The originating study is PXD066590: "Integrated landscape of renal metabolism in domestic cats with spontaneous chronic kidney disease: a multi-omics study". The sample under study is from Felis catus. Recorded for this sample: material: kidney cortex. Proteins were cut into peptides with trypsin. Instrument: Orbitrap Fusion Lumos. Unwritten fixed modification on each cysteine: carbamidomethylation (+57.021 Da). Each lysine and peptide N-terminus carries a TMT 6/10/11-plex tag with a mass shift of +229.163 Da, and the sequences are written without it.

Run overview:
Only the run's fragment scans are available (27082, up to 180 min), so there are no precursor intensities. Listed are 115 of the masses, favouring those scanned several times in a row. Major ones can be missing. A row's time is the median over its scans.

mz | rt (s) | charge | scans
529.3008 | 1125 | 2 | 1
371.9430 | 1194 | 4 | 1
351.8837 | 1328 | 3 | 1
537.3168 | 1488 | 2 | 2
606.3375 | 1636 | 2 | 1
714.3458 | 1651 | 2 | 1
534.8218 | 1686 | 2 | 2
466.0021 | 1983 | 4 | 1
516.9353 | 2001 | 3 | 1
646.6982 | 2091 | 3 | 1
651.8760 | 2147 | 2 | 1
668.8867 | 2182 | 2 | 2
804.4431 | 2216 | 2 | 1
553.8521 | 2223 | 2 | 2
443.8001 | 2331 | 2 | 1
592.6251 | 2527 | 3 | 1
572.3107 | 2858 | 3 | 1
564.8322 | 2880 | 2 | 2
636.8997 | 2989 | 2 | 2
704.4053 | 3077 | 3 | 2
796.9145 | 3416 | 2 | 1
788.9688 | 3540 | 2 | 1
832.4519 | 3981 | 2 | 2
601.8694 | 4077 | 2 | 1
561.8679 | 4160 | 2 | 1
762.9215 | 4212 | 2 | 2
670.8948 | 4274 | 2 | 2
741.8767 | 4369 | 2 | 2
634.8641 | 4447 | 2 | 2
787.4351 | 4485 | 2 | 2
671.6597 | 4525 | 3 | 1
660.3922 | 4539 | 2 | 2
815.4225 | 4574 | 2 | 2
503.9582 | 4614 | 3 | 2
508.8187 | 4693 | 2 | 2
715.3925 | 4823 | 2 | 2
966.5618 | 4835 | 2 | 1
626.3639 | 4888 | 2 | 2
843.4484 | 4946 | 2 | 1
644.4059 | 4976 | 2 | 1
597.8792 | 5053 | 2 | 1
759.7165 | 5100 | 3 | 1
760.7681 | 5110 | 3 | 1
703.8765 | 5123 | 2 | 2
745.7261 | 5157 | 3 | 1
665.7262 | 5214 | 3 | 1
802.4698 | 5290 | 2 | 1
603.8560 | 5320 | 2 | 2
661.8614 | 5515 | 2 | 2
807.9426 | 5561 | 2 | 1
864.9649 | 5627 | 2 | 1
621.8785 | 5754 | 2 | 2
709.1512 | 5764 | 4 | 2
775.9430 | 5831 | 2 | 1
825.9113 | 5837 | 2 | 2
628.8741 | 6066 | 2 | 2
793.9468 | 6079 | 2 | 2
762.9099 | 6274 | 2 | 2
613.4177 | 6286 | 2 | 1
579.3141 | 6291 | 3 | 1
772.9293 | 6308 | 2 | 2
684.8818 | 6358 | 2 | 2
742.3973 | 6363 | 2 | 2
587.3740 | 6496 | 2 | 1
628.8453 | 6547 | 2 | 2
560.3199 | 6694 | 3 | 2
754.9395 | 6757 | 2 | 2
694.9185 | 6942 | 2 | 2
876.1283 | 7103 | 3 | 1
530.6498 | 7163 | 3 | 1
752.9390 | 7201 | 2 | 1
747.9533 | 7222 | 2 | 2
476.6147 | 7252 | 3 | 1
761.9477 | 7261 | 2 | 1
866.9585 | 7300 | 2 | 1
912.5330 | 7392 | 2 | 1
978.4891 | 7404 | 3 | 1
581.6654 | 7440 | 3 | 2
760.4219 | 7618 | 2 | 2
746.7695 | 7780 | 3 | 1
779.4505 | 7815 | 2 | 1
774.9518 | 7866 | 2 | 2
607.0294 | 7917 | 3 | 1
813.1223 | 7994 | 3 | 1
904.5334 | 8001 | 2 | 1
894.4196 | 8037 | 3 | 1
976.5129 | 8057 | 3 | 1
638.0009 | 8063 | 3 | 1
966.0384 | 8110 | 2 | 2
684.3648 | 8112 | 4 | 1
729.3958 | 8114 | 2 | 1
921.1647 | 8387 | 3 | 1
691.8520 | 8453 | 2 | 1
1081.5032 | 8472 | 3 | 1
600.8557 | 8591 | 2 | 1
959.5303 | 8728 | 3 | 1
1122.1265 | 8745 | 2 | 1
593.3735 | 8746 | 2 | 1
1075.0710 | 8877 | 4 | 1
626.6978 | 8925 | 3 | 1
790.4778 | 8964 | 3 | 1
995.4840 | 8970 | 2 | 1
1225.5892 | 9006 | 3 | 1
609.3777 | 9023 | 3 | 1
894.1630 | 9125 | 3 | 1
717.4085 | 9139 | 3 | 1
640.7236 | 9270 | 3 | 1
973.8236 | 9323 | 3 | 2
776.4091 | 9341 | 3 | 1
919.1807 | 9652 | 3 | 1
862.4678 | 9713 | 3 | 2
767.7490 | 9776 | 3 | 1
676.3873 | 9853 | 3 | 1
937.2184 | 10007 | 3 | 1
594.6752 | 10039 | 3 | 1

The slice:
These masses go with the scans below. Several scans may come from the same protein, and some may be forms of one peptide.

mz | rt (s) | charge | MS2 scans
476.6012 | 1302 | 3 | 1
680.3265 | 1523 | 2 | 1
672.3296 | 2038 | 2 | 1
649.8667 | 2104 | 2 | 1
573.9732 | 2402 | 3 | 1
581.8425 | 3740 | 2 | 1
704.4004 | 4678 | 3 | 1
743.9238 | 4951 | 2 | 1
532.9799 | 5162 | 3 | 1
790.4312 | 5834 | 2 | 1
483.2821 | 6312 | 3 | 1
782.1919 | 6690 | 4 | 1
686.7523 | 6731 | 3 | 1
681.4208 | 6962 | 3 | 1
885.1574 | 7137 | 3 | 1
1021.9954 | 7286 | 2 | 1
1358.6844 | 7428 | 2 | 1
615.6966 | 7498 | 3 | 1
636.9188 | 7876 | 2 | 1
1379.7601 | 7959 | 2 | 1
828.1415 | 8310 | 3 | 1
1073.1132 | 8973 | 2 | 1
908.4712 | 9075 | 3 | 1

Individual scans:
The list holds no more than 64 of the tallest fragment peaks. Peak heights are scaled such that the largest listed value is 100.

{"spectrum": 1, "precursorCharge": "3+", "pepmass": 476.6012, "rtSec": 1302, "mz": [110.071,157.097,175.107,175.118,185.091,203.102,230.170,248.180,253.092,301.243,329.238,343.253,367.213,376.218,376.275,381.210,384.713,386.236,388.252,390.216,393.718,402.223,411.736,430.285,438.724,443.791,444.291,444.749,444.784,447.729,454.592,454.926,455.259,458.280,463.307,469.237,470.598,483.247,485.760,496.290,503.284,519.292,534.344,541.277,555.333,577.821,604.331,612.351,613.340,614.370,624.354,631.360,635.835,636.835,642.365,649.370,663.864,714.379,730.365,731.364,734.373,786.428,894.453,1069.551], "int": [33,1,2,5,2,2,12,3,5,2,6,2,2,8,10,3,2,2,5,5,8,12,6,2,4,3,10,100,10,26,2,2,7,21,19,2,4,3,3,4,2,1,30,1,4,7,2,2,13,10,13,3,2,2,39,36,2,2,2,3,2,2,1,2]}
Peptide call: VEPSHDASK
Est. probability: 99%
Protein: Calponin-homology (CH) domain-containing protein (FLNA, A0ABI7VSR4)
Identified fragments:
y1 376.275
y2 463.307
y3 534.344
y4 649.370
y5 786.428
y5²⁺ 393.718
y7²⁺ 485.760
b1 329.238
b2 458.280
b3 555.333
b4 642.365
b5²⁺ 390.216
b6 894.453
b6²⁺ 447.729
b7²⁺ 483.247
y4-H2O 631.360
y5-H2O²⁺ 384.713
y8-H2O²⁺ 541.277
b4-H2O 624.354
b5-H2O²⁺ 381.210
b6-H2O²⁺ 438.724
a1 301.243
a2 430.285
a4 614.370
parent-H2O³⁺ 470.598
int(PS-CO) 157.097
int(PS) 185.091
int(HD) 253.092
immonium H 110.071
whole tag 230.170

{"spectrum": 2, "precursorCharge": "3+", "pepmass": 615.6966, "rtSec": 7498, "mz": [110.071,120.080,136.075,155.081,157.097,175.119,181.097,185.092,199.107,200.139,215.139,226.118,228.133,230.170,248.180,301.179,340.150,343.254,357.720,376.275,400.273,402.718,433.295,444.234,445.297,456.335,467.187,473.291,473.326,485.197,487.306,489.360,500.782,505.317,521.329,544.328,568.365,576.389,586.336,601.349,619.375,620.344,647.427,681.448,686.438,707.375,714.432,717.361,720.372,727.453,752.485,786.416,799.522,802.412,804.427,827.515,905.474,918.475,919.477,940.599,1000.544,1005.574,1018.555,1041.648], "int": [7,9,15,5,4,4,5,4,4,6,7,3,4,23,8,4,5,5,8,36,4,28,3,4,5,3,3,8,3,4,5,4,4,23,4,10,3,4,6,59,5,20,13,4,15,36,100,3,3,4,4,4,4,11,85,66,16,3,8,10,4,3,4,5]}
Peptide call: SGVAGLLLTPSDEK
Est. probability: 99%
Protein: Plectin (PYGM, A0ABI7VWS5)
Identified fragments:
y1 376.275
y2 505.317
y3 620.344
y4 707.375
y5 804.427
y5²⁺ 402.718
y6 905.474
y7 1018.555
b3 473.291
b4 544.328
b5 601.349
b6 714.432
b7 827.515
b8 940.599
b9 1041.648
y2-H2O 487.306
y5-H2O 786.416
y6-H2O²⁺ 444.234
y7-H2O 1000.544
y7-H2O²⁺ 500.782
a3 445.297
a6 686.438
a7 799.522
int(GV) 157.097
int(TP-H2O) 181.097
int(PS) 185.092
int(TP) 199.107
int(LT) 215.139
int(GVA) 228.133
whole tag 230.170

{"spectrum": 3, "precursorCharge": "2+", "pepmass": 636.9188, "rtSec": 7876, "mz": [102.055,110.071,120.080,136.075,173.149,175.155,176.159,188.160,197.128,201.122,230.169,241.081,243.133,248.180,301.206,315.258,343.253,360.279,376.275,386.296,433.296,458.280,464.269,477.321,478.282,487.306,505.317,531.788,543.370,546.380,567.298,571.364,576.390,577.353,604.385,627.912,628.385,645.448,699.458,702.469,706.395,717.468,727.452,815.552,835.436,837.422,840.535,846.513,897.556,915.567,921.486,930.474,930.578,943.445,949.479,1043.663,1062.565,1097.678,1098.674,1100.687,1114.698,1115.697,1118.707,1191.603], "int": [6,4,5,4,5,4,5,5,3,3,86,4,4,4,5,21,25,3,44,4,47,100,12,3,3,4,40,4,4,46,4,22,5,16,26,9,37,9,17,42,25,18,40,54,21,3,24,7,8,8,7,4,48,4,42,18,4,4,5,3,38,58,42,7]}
Peptide call: IDLGVLGK
Est. probability: 99%
Protein: Phosphoglucomutase-1 (PGM1, A0ABI7YCI6)
Identified fragments:
y1 376.275
y2 433.296
y3 546.380
y4 645.448
y5 702.469
y6 815.552
y7 930.578
b1 343.253
b2 458.280
b3 571.364
b4 628.385
b5 727.452
b6 840.535
b7 897.556
a1 315.258
a3 543.370
a5 699.458
parent-H2O²⁺ 627.912
whole tag 230.169

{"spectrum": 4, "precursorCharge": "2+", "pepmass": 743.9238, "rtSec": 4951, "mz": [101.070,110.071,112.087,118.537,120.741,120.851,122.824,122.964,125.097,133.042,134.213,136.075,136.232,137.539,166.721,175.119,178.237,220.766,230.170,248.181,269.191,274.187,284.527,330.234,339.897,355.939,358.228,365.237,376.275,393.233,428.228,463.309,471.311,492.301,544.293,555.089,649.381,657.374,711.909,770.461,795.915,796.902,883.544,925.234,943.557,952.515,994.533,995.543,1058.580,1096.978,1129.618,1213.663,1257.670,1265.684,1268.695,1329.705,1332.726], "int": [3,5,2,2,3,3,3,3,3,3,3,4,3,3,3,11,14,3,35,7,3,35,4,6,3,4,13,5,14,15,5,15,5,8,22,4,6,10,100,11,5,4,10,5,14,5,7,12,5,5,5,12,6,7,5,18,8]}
Peptide call: QADILLQSDVR
Est. probability: 99%
Protein: Plectin (PYGM, A0ABI7VWS5)
Identified fragments:
y1 175.119
y2 274.187
y8 943.557
y9 1058.580
y10 1129.618
b1 358.228
b3 544.293
b4 657.374
b5 770.461
b6 883.544
b9 1213.663
a1 330.234
immonium Q 101.070
immonium R-NH3 112.087
whole tag 230.170

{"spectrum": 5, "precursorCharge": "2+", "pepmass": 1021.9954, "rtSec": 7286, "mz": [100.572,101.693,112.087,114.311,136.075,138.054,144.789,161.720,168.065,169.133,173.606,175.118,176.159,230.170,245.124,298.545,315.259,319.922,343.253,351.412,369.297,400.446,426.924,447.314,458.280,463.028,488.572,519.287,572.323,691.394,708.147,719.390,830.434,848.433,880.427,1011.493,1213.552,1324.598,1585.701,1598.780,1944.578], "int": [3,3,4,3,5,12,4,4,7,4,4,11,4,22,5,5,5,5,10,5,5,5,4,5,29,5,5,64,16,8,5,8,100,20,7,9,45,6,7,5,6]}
Peptide call: IDNFEYSDPVDGSISR
Est. probability: 99%
Protein: Phosphoglucomutase-1 (PGM1, A0ABI7YCI6)
Identified fragments:
y1 175.118
y5 519.287
y8 830.434
y12 1324.598
y14 1585.701
b1 343.253
b2 458.280
b3 572.323
b4 719.390
b5 848.433
b6 1011.493
b8 1213.552
y2-NH3 245.124
a1 315.259
a4 691.394
immonium R-NH3 112.087
immonium Y 136.075
whole tag 230.170

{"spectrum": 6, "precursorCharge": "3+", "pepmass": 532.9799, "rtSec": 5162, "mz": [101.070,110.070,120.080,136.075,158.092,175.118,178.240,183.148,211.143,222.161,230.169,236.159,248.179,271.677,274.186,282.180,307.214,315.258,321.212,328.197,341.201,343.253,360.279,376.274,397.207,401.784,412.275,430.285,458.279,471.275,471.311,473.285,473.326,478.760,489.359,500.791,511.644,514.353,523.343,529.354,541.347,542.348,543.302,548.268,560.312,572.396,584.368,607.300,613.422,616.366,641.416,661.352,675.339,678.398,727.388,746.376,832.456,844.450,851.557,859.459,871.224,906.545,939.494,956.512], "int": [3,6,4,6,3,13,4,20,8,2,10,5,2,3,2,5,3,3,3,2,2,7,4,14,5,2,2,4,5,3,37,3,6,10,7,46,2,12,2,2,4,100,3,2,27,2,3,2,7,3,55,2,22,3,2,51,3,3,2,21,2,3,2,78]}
Peptide call: IQAVPLADSQAVR
Est. probability: 99%
Protein: Plectin (PYGM, A0ABI7VWS5)
Identified fragments:
y1 175.118
y2 274.186
y4 473.285
y5 560.312
y6 675.339
y7 746.376
y8 859.459
y9 956.512
y9²⁺ 478.760
b1 343.253
b2 471.311
b3 542.348
b4 641.416
b6 851.557
y1-NH3 158.092
y3-NH3 328.197
y9-NH3 939.494
a1 315.258
a3 514.353
a4 613.422
int(PL-CO) 183.148
int(PL) 211.143
int(PLA) 282.180
int(PLAD) 397.207
immonium Q 101.070
whole tag 230.169

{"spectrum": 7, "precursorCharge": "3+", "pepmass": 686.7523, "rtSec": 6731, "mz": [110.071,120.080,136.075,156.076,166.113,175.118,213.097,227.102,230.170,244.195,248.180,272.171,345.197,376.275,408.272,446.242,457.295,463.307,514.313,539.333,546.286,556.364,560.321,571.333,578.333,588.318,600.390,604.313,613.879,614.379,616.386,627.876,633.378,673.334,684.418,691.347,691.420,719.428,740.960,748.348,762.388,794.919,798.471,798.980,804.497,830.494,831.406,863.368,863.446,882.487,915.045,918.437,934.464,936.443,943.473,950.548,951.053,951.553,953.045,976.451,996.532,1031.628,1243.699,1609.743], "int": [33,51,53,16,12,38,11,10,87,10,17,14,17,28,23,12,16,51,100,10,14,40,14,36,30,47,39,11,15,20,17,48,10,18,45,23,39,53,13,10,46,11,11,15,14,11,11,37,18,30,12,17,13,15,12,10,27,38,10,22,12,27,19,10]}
Peptide call: DIKPDNLLLDSK
Est. probability: 99%
Protein: non-specific serine/threonine protein kinase (STK38, A0ABI7ZQ13)
Identified fragments:
y1 376.275
y2 463.307
y3 578.333
y4 691.420
y5 804.497
y7 1031.628
y9 1243.699
b1 345.197
b3²⁺ 408.272
b5²⁺ 514.313
b6²⁺ 571.333
b7²⁺ 627.876
b8²⁺ 684.418
b9²⁺ 740.960
b10²⁺ 798.471
y3-H2O 560.321
whole tag 230.170

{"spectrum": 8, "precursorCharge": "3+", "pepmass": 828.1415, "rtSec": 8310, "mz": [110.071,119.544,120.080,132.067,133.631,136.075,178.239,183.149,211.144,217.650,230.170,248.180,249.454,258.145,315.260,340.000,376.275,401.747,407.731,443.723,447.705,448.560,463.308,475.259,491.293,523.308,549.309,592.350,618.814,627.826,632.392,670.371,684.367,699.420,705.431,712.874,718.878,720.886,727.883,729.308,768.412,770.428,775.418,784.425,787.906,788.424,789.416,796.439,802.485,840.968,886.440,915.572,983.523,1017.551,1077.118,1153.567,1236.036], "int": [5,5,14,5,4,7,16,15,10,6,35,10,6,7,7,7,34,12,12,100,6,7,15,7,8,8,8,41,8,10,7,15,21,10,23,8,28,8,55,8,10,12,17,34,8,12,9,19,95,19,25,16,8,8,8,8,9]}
Peptide call: QCRPDPLTGLSLLPLSEK
Est. probability: 98%
Protein: Plectin (PYGM, A0ABI7VWS5)
Identified fragments:
y1 376.275
y3 592.350
y4 705.431
y5 802.485
y5²⁺ 401.747
y6 915.572
b5 886.440
b5²⁺ 443.723
b9²⁺ 627.826
b10²⁺ 684.367
b11²⁺ 727.883
b12²⁺ 784.425
b13²⁺ 840.968
b9-H2O²⁺ 618.814
b11-H2O²⁺ 718.878
b12-H2O²⁺ 775.418
int(PL-CO) 183.149
int(PL) 211.144
int(GLS) 258.145
whole tag 230.170

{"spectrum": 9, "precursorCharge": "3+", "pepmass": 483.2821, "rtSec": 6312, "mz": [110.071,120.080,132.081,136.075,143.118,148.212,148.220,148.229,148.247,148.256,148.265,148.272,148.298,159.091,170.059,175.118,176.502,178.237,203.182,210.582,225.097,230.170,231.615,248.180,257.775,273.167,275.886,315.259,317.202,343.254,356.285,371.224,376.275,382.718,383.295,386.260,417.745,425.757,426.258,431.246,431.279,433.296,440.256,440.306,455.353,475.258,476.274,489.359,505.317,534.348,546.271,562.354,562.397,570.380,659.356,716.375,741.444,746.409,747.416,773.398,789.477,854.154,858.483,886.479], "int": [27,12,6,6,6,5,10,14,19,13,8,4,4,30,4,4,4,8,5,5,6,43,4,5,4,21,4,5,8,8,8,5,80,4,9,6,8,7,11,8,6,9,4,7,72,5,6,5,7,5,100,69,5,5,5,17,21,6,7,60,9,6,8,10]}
Peptide call: SNDIGGLWK
Est. probability: 99%
Protein: Flavin-containing monooxygenase (LOC101086441, A0ABI7WA93)
Identified fragments:
y1 376.275
y2 562.354
y5 789.477
b1 317.202
b2 431.246
b3 546.271
b4 659.356
b5 716.375
b6 773.398
b7 886.479
y2-NH3²⁺ 273.167
a7 858.483
immonium W 159.091
whole tag 230.170

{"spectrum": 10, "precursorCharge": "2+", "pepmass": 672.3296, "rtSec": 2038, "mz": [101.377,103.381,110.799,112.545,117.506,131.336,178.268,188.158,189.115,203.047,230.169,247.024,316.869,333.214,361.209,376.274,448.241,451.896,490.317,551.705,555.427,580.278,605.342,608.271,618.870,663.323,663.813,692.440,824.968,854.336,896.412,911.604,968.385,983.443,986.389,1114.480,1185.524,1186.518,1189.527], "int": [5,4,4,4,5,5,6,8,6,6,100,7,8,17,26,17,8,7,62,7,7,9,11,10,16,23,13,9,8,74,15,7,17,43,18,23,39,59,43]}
Peptide call: MSCMDNK
Est. probability: 99%
Protein: Calponin-homology (CH) domain-containing protein (FLNA, A0ABI7VSR4)
Identified fragments:
y1 376.274
y2 490.317
y3 605.342
y5 896.412
y6 983.443
b1 361.209
b2 448.241
b3 608.271
b5 854.336
b6 968.385
a1 333.214
a3 580.278
parent-H2O²⁺ 663.323
parent-NH3²⁺ 663.813
whole tag 230.169

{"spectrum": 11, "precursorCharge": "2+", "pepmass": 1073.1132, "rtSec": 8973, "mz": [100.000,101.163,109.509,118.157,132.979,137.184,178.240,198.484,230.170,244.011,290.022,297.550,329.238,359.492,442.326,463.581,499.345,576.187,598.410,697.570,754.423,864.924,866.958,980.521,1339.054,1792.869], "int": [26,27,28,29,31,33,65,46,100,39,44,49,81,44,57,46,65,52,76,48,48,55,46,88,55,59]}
Peptide call: VIGVLEPLDPENYTK
Est. probability: 90%
Protein: Elongation factor G, mitochondrial (GFM1, A0ABI7WXX5)
Identified fragments:
y4 754.423
y6 980.521
b1 329.238
b2 442.326
b3 499.345
b4 598.410
whole tag 230.170

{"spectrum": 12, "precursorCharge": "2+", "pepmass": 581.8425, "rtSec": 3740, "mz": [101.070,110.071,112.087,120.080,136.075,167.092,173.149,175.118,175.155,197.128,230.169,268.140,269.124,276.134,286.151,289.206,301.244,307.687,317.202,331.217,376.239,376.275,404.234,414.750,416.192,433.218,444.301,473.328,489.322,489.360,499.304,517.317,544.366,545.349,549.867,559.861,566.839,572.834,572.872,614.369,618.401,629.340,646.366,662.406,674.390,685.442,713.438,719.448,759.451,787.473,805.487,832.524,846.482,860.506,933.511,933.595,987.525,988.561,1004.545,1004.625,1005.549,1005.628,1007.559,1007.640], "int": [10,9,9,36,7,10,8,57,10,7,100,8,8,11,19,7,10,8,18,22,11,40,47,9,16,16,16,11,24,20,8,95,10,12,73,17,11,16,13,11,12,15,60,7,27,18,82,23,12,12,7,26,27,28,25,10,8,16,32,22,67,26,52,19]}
Peptide call: SSLVMLQR
Est. probability: 55%
Protein: VASt domain-containing protein (GRAMD1C, A0ABI7XIG8), if the peptide is right
Identified fragments:
y1 175.118
y5 646.366
y6 759.451
y7 846.482
b1 317.202
b2 404.234
b3 517.317
b6 860.506
b7 988.561
y2-NH3 286.151
y5-NH3 629.340
b3-H2O 499.304
a1 289.206
a2 376.239
a3 489.322
parent-H2O²⁺ 572.834
immonium Q 101.070
immonium R-NH3 112.087
whole tag 230.169

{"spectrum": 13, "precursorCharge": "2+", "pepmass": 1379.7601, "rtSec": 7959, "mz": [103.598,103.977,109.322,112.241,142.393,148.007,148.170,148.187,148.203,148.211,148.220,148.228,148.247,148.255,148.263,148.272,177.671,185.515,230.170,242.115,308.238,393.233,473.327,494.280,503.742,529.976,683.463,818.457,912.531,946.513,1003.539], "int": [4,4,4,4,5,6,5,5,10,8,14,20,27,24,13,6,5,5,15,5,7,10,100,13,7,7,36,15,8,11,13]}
Peptide call: YTPVQQGPVGINVTYGGDPIPK
Est. probability: 90%
Protein: Calponin-homology (CH) domain-containing protein (FLNA, A0ABI7VSR4)
Identified fragments:
y2 473.327
y4 683.463
y7 912.531
b1 393.233
b2 494.280
b5 818.457
b6 946.513
b7 1003.539
whole tag 230.170

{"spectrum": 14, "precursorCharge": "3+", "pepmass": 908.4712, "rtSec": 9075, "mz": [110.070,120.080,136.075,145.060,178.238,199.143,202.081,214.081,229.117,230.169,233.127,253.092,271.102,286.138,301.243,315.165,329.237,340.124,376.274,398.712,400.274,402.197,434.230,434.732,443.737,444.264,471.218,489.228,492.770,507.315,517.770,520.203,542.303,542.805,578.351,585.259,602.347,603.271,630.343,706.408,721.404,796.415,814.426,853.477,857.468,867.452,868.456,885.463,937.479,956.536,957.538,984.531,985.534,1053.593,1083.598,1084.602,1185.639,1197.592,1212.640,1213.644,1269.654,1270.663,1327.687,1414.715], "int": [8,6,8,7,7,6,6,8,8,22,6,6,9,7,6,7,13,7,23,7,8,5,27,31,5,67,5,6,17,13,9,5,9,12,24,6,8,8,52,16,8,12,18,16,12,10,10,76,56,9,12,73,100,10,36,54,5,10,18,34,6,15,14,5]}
Peptide call: AVTGYTDPYSGDTISLFQAMK
Est. probability: 98%
Protein: Plectin (PYGM, A0ABI7VWS5)
Identified fragments:
y1 376.274
y2 507.315
y3 578.351
y4 706.408
y5 853.477
y7 1053.593
b2 400.274
b5 721.404
b7 937.479
b9 1197.592
int(PYSGD) 520.203
immonium F 120.080
immonium Y 136.075
whole tag 230.169

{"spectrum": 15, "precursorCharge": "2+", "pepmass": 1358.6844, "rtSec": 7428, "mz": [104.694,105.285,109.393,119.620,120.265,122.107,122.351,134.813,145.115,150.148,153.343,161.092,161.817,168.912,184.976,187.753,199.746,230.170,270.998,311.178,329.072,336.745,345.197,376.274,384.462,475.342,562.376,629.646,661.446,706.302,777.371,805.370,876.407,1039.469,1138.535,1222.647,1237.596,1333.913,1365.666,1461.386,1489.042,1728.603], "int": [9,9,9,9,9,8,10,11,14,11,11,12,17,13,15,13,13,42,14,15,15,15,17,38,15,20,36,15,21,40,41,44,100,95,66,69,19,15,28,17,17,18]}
Peptide call: DGSCGVAYVVQEPGDYEVSVK
Est. probability: 99%
Protein: Calponin-homology (CH) domain-containing protein (FLNA, A0ABI7VSR4)
Identified fragments:
y1 376.274
y2 475.342
y3 562.376
y4 661.446
y9 1222.647
b1 345.197
b5 706.302
b6 805.370
b7 876.407
b8 1039.469
b9 1138.535
b10 1237.596
b11 1365.666
a6 777.371
whole tag 230.170

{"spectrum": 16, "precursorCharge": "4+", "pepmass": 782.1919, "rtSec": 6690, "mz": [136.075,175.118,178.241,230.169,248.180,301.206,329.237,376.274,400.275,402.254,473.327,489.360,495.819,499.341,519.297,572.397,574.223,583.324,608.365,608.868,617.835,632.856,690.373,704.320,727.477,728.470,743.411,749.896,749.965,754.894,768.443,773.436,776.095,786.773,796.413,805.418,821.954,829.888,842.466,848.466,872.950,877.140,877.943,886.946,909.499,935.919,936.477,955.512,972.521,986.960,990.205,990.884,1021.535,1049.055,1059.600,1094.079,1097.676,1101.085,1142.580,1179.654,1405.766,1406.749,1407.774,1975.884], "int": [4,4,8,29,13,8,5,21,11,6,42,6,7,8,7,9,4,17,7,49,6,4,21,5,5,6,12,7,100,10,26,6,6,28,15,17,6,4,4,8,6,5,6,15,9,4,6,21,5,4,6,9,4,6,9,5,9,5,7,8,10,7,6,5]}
Peptide call: VAVGPDPSLVYRPDVDPEAAKDK
Est. probability: 90%
Protein: Inositol oxygenase (MIOX, A0ABI7ZJD1)
Identified fragments:
y1 376.274
y5²⁺ 495.819
y7²⁺ 608.868
y11²⁺ 821.954
y17²⁺ 1179.654
y17³⁺ 786.773
y21³⁺ 909.499
b1 329.237
b2 400.275
b3 499.341
b6 768.443
b14²⁺ 848.466
b16²⁺ 955.512
y13-H2O²⁺ 972.521
immonium Y 136.075
whole tag 230.169

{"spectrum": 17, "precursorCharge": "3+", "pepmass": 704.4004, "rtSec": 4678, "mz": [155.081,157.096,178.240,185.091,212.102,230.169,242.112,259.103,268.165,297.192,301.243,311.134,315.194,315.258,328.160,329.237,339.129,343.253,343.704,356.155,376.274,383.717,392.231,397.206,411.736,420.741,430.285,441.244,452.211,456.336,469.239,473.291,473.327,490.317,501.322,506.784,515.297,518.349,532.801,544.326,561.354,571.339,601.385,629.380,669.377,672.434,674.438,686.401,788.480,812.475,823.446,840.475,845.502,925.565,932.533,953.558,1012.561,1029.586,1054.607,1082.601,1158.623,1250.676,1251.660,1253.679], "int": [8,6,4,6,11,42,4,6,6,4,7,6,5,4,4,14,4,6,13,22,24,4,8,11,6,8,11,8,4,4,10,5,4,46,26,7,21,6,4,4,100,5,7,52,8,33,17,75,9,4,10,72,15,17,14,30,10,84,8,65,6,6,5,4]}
Peptide call: VTAQGPGLEPSGNIANK
Est. probability: 99%
Protein: Calponin-homology (CH) domain-containing protein (FLNA, A0ABI7VSR4)
Identified fragments:
y1 376.274
y2 490.317
y3 561.354
y4 674.438
y5 788.480
y6 845.502
y7 932.533
y8 1029.586
y8²⁺ 515.297
y9 1158.623
b1 329.237
b2 430.285
b3 501.322
b4 629.380
b5 686.401
b7 840.475
b8 953.558
b9 1082.601
y2-NH3 473.291
y3-NH3 544.326
y8-NH3 1012.561
y8-NH3²⁺ 506.784
b5-NH3 669.377
b7-NH3 823.446
a1 301.243
a3 473.327
a4 601.385
a7 812.475
a8 925.565
a9 1054.607
int(GP) 155.081
int(PS-CO) 157.096
int(PS) 185.091
int(GPG) 212.102
int(PSG) 242.112
int(SGN) 259.103
int(PGL) 268.165
int(PSGN) 356.155
int(PGLE) 397.206
int(PSGNI) 469.239
whole tag 230.169

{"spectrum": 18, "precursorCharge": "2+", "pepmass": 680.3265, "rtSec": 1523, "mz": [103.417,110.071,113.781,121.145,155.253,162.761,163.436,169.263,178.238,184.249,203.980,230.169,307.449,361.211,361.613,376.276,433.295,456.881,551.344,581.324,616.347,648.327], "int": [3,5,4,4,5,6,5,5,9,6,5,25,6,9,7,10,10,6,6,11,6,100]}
Peptide call: MSCM(+15.99)DNK
Est. probability: 85%
Not ruled out: M(+15.99)SCMDNK (5%)
Protein: Calponin-homology (CH) domain-containing protein (FLNA, A0ABI7VSR4)
Identified fragments under the best match:
y1 376.276
b1 361.211
parent-CH4SO²⁺ 648.327
whole tag 230.169

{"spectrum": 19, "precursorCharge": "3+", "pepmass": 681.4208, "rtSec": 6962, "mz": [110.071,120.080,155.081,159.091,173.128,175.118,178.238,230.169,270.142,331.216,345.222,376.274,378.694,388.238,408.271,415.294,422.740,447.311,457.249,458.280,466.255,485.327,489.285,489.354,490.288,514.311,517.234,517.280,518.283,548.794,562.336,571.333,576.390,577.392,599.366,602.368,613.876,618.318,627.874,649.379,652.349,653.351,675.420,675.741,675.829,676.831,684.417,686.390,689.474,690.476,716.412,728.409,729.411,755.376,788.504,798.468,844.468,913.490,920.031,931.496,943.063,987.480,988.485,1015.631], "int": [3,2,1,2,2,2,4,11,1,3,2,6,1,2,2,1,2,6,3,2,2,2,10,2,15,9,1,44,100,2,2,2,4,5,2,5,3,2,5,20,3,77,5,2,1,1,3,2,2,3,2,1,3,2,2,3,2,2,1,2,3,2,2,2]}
Peptide call: DIKPDNLLLDAK
Est. probability: 90%
Protein: non-specific serine/threonine protein kinase (STK38L, A0ABI7XGD0)
Identified fragments:
y1 376.274
y2 447.311
y3 562.336
y4 675.420
y5 788.504
y7 1015.631
b2 458.280
b3²⁺ 408.271
b5²⁺ 514.311
b6²⁺ 571.333
b7²⁺ 627.874
b8²⁺ 684.417
b10²⁺ 798.468
parent-NH3³⁺ 675.741
whole tag 230.169

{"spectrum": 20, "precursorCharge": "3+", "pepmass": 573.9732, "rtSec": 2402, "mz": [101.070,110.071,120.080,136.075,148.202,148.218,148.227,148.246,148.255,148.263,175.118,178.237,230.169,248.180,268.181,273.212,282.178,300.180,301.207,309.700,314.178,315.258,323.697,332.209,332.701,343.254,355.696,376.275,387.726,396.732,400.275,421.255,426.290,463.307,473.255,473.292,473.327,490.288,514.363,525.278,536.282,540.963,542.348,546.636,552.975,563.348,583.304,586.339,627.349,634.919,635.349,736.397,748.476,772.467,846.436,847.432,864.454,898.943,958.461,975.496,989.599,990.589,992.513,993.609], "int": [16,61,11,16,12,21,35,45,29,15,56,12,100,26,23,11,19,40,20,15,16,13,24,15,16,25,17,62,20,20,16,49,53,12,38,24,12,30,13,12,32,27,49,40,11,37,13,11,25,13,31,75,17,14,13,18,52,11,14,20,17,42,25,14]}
Peptide call: LM(+15.99)HTQQTVDFVR
Est. probability: 99%
Protein: Inositol oxygenase (MIOX, A0ABI7ZJD1)
Identified fragments:
y1 175.118
y3 421.255
y4 536.282
y5 635.349
y6 736.397
y7 864.454
y8 992.513
b1 343.254
b2 490.288
b3 627.349
b3²⁺ 314.178
y7-NH3 847.432
y8-NH3 975.496
b2-CH4SO 426.290
b3-CH4SO 563.348
b4-H2O²⁺ 355.696
a1 315.258
immonium Q 101.070
immonium H 110.071
immonium F 120.080
whole tag 230.169

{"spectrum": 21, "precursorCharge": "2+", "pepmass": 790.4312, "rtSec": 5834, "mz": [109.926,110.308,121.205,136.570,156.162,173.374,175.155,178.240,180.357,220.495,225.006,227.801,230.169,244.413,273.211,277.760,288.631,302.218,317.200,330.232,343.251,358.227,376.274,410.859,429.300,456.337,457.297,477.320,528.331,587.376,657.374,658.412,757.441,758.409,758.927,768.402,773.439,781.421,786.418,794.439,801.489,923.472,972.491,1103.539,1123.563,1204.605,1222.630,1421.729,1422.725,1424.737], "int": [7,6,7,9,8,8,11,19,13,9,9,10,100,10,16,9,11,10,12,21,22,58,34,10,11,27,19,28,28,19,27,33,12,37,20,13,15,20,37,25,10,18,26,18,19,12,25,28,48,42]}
Peptide call: QVAEEWMTK
Est. probability: 99%
Protein: N-acetylneuraminate lyase (NPL, A0ABI7WEC0)
Identified fragments:
y1 376.274
y2 477.320
y4 794.439
y5 923.472
y7 1123.563
y8 1222.630
b1 358.227
b2 457.297
b3 528.331
b4 657.374
b5 786.418
b6 972.491
b7 1103.539
b5-H2O 768.402
a1 330.232
a2 429.300
parent-H2O²⁺ 781.421
whole tag 230.169

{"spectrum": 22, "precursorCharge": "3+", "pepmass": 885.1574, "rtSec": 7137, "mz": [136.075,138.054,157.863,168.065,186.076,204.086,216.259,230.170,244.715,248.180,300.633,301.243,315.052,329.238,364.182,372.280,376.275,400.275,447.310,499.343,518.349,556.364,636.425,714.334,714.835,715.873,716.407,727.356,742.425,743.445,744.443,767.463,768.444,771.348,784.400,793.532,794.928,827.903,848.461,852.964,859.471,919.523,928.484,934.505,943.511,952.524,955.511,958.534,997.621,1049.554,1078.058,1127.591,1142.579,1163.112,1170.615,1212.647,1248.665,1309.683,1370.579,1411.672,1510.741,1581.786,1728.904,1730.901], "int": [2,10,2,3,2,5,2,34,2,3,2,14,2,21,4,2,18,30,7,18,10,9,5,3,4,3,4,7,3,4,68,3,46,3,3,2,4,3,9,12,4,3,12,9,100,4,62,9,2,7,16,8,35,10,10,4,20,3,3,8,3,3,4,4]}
Against scan 16, the neutral mass is about 472.29 Da lighter. Recurring here: that scan's b1, b2, b3, b6, b14²⁺, b16²⁺ and y1. Shifted by that mass, divided by the ion's charge: scan 16's y17²⁺ to 943.511 (y15²⁺ here).
Peptide call: VAVGPDPSLVYRPDVDPEAAK
Est. probability: 99%
Protein: Inositol oxygenase (MIOX, A0ABI7ZJD1)
Identified fragments:
y1 376.275
y2 447.310
y3 518.349
y5 744.443
y6 859.471
y7 958.534
y9 1170.615
y12²⁺ 794.928
y15²⁺ 943.511
y17²⁺ 1049.554
y18²⁺ 1078.058
y19²⁺ 1127.591
y20²⁺ 1163.112
b1 329.238
b2 400.275
b3 499.343
b4 556.364
b6 768.444
b8 952.524
b12²⁺ 742.425
b14²⁺ 848.461
b16²⁺ 955.511
y10-NH3 1309.683
a1 301.243
a2 372.280
int(PSLVYR) 716.407
immonium Y 136.075
whole tag 230.170

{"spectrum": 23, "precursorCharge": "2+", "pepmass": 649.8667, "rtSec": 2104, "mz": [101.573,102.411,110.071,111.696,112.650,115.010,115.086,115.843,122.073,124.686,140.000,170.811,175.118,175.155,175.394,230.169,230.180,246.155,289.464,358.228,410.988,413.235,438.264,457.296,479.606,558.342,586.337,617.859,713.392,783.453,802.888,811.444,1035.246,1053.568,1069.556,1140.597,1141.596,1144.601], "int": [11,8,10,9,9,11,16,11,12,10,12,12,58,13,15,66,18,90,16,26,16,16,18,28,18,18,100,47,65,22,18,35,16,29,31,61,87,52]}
Peptide call: GAVEPQLEAR
Est. probability: 99%
Protein: Calponin-homology (CH) domain-containing protein (FLNA, A0ABI7VSR4)
Identified fragments:
y1 175.118
y2 246.155
y6 713.392
b2 358.228
b3 457.296
b4 586.337
b6 811.444
b8 1053.568
a4 558.342
a6 783.453
whole tag 230.169

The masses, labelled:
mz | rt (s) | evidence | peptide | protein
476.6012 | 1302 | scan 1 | VEPSHDASK | FLNA
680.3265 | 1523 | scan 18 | MSCM(+15.99)DNK (site uncertain) | FLNA
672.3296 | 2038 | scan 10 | MSCMDNK | FLNA
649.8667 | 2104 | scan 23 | GAVEPQLEAR | FLNA
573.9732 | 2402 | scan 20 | LM(+15.99)HTQQTVDFVR | MIOX
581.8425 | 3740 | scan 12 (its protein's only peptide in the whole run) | SSLVMLQR (uncertain) | GRAMD1C, if the peptide is right (rests on one peptide)
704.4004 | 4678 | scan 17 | VTAQGPGLEPSGNIANK | FLNA
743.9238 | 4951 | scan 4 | QADILLQSDVR | PYGM
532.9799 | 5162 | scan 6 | IQAVPLADSQAVR | PYGM
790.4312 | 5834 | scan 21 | QVAEEWMTK | NPL
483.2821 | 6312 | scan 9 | SNDIGGLWK | Flavin-containing monooxygenase (A0ABI7WA93)
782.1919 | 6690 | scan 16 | VAVGPDPSLVYRPDVDPEAAKDK | MIOX
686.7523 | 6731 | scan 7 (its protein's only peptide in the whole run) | DIKPDNLLLDSK | STK38 (rests on one peptide)
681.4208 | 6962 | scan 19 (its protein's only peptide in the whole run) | DIKPDNLLLDAK | STK38L (rests on one peptide)
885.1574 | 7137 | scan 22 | VAVGPDPSLVYRPDVDPEAAK | MIOX
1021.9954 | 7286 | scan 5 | IDNFEYSDPVDGSISR | PGM1
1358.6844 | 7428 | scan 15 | DGSCGVAYVVQEPGDYEVSVK | FLNA
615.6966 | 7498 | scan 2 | SGVAGLLLTPSDEK | PYGM
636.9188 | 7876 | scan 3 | IDLGVLGK | PGM1
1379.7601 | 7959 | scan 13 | YTPVQQGPVGINVTYGGDPIPK | FLNA
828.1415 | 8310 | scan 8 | QCRPDPLTGLSLLPLSEK | PYGM
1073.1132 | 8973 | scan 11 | VIGVLEPLDPENYTK | GFM1
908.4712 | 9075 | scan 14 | AVTGYTDPYSGDTISLFQAMK | PYGM

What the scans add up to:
- Scans 1, 10, 13, 15, 17, 18 and 23: 6 peptides of Calponin-homology (CH) domain-containing protein (FLNA, A0ABI7VSR4). These scans cover residues 384-400, 428-437, 866-874, 937-958, 1400-1406 and 2290-2310 of its 2647 residues.
- Scans 2, 4, 6, 8 and 14: 5 peptides of Plectin (PYGM, A0ABI7VWS5). These scans cover residues 458-468, 1274-1286, 2737-2750, 3239-3256 and 3473-3493 of its 4588 residues.
- Scans 3 and 5: 2 peptides of Phosphoglucomutase-1 (PGM1, A0ABI7YCI6). These scans cover residues 165-172 and 471-486 of its 562 residues.
- Scans 16, 20 and 22: 3 peptides of Inositol oxygenase (MIOX, A0ABI7ZJD1). These scans cover residues 3-25 and 46-57 of its 285 residues.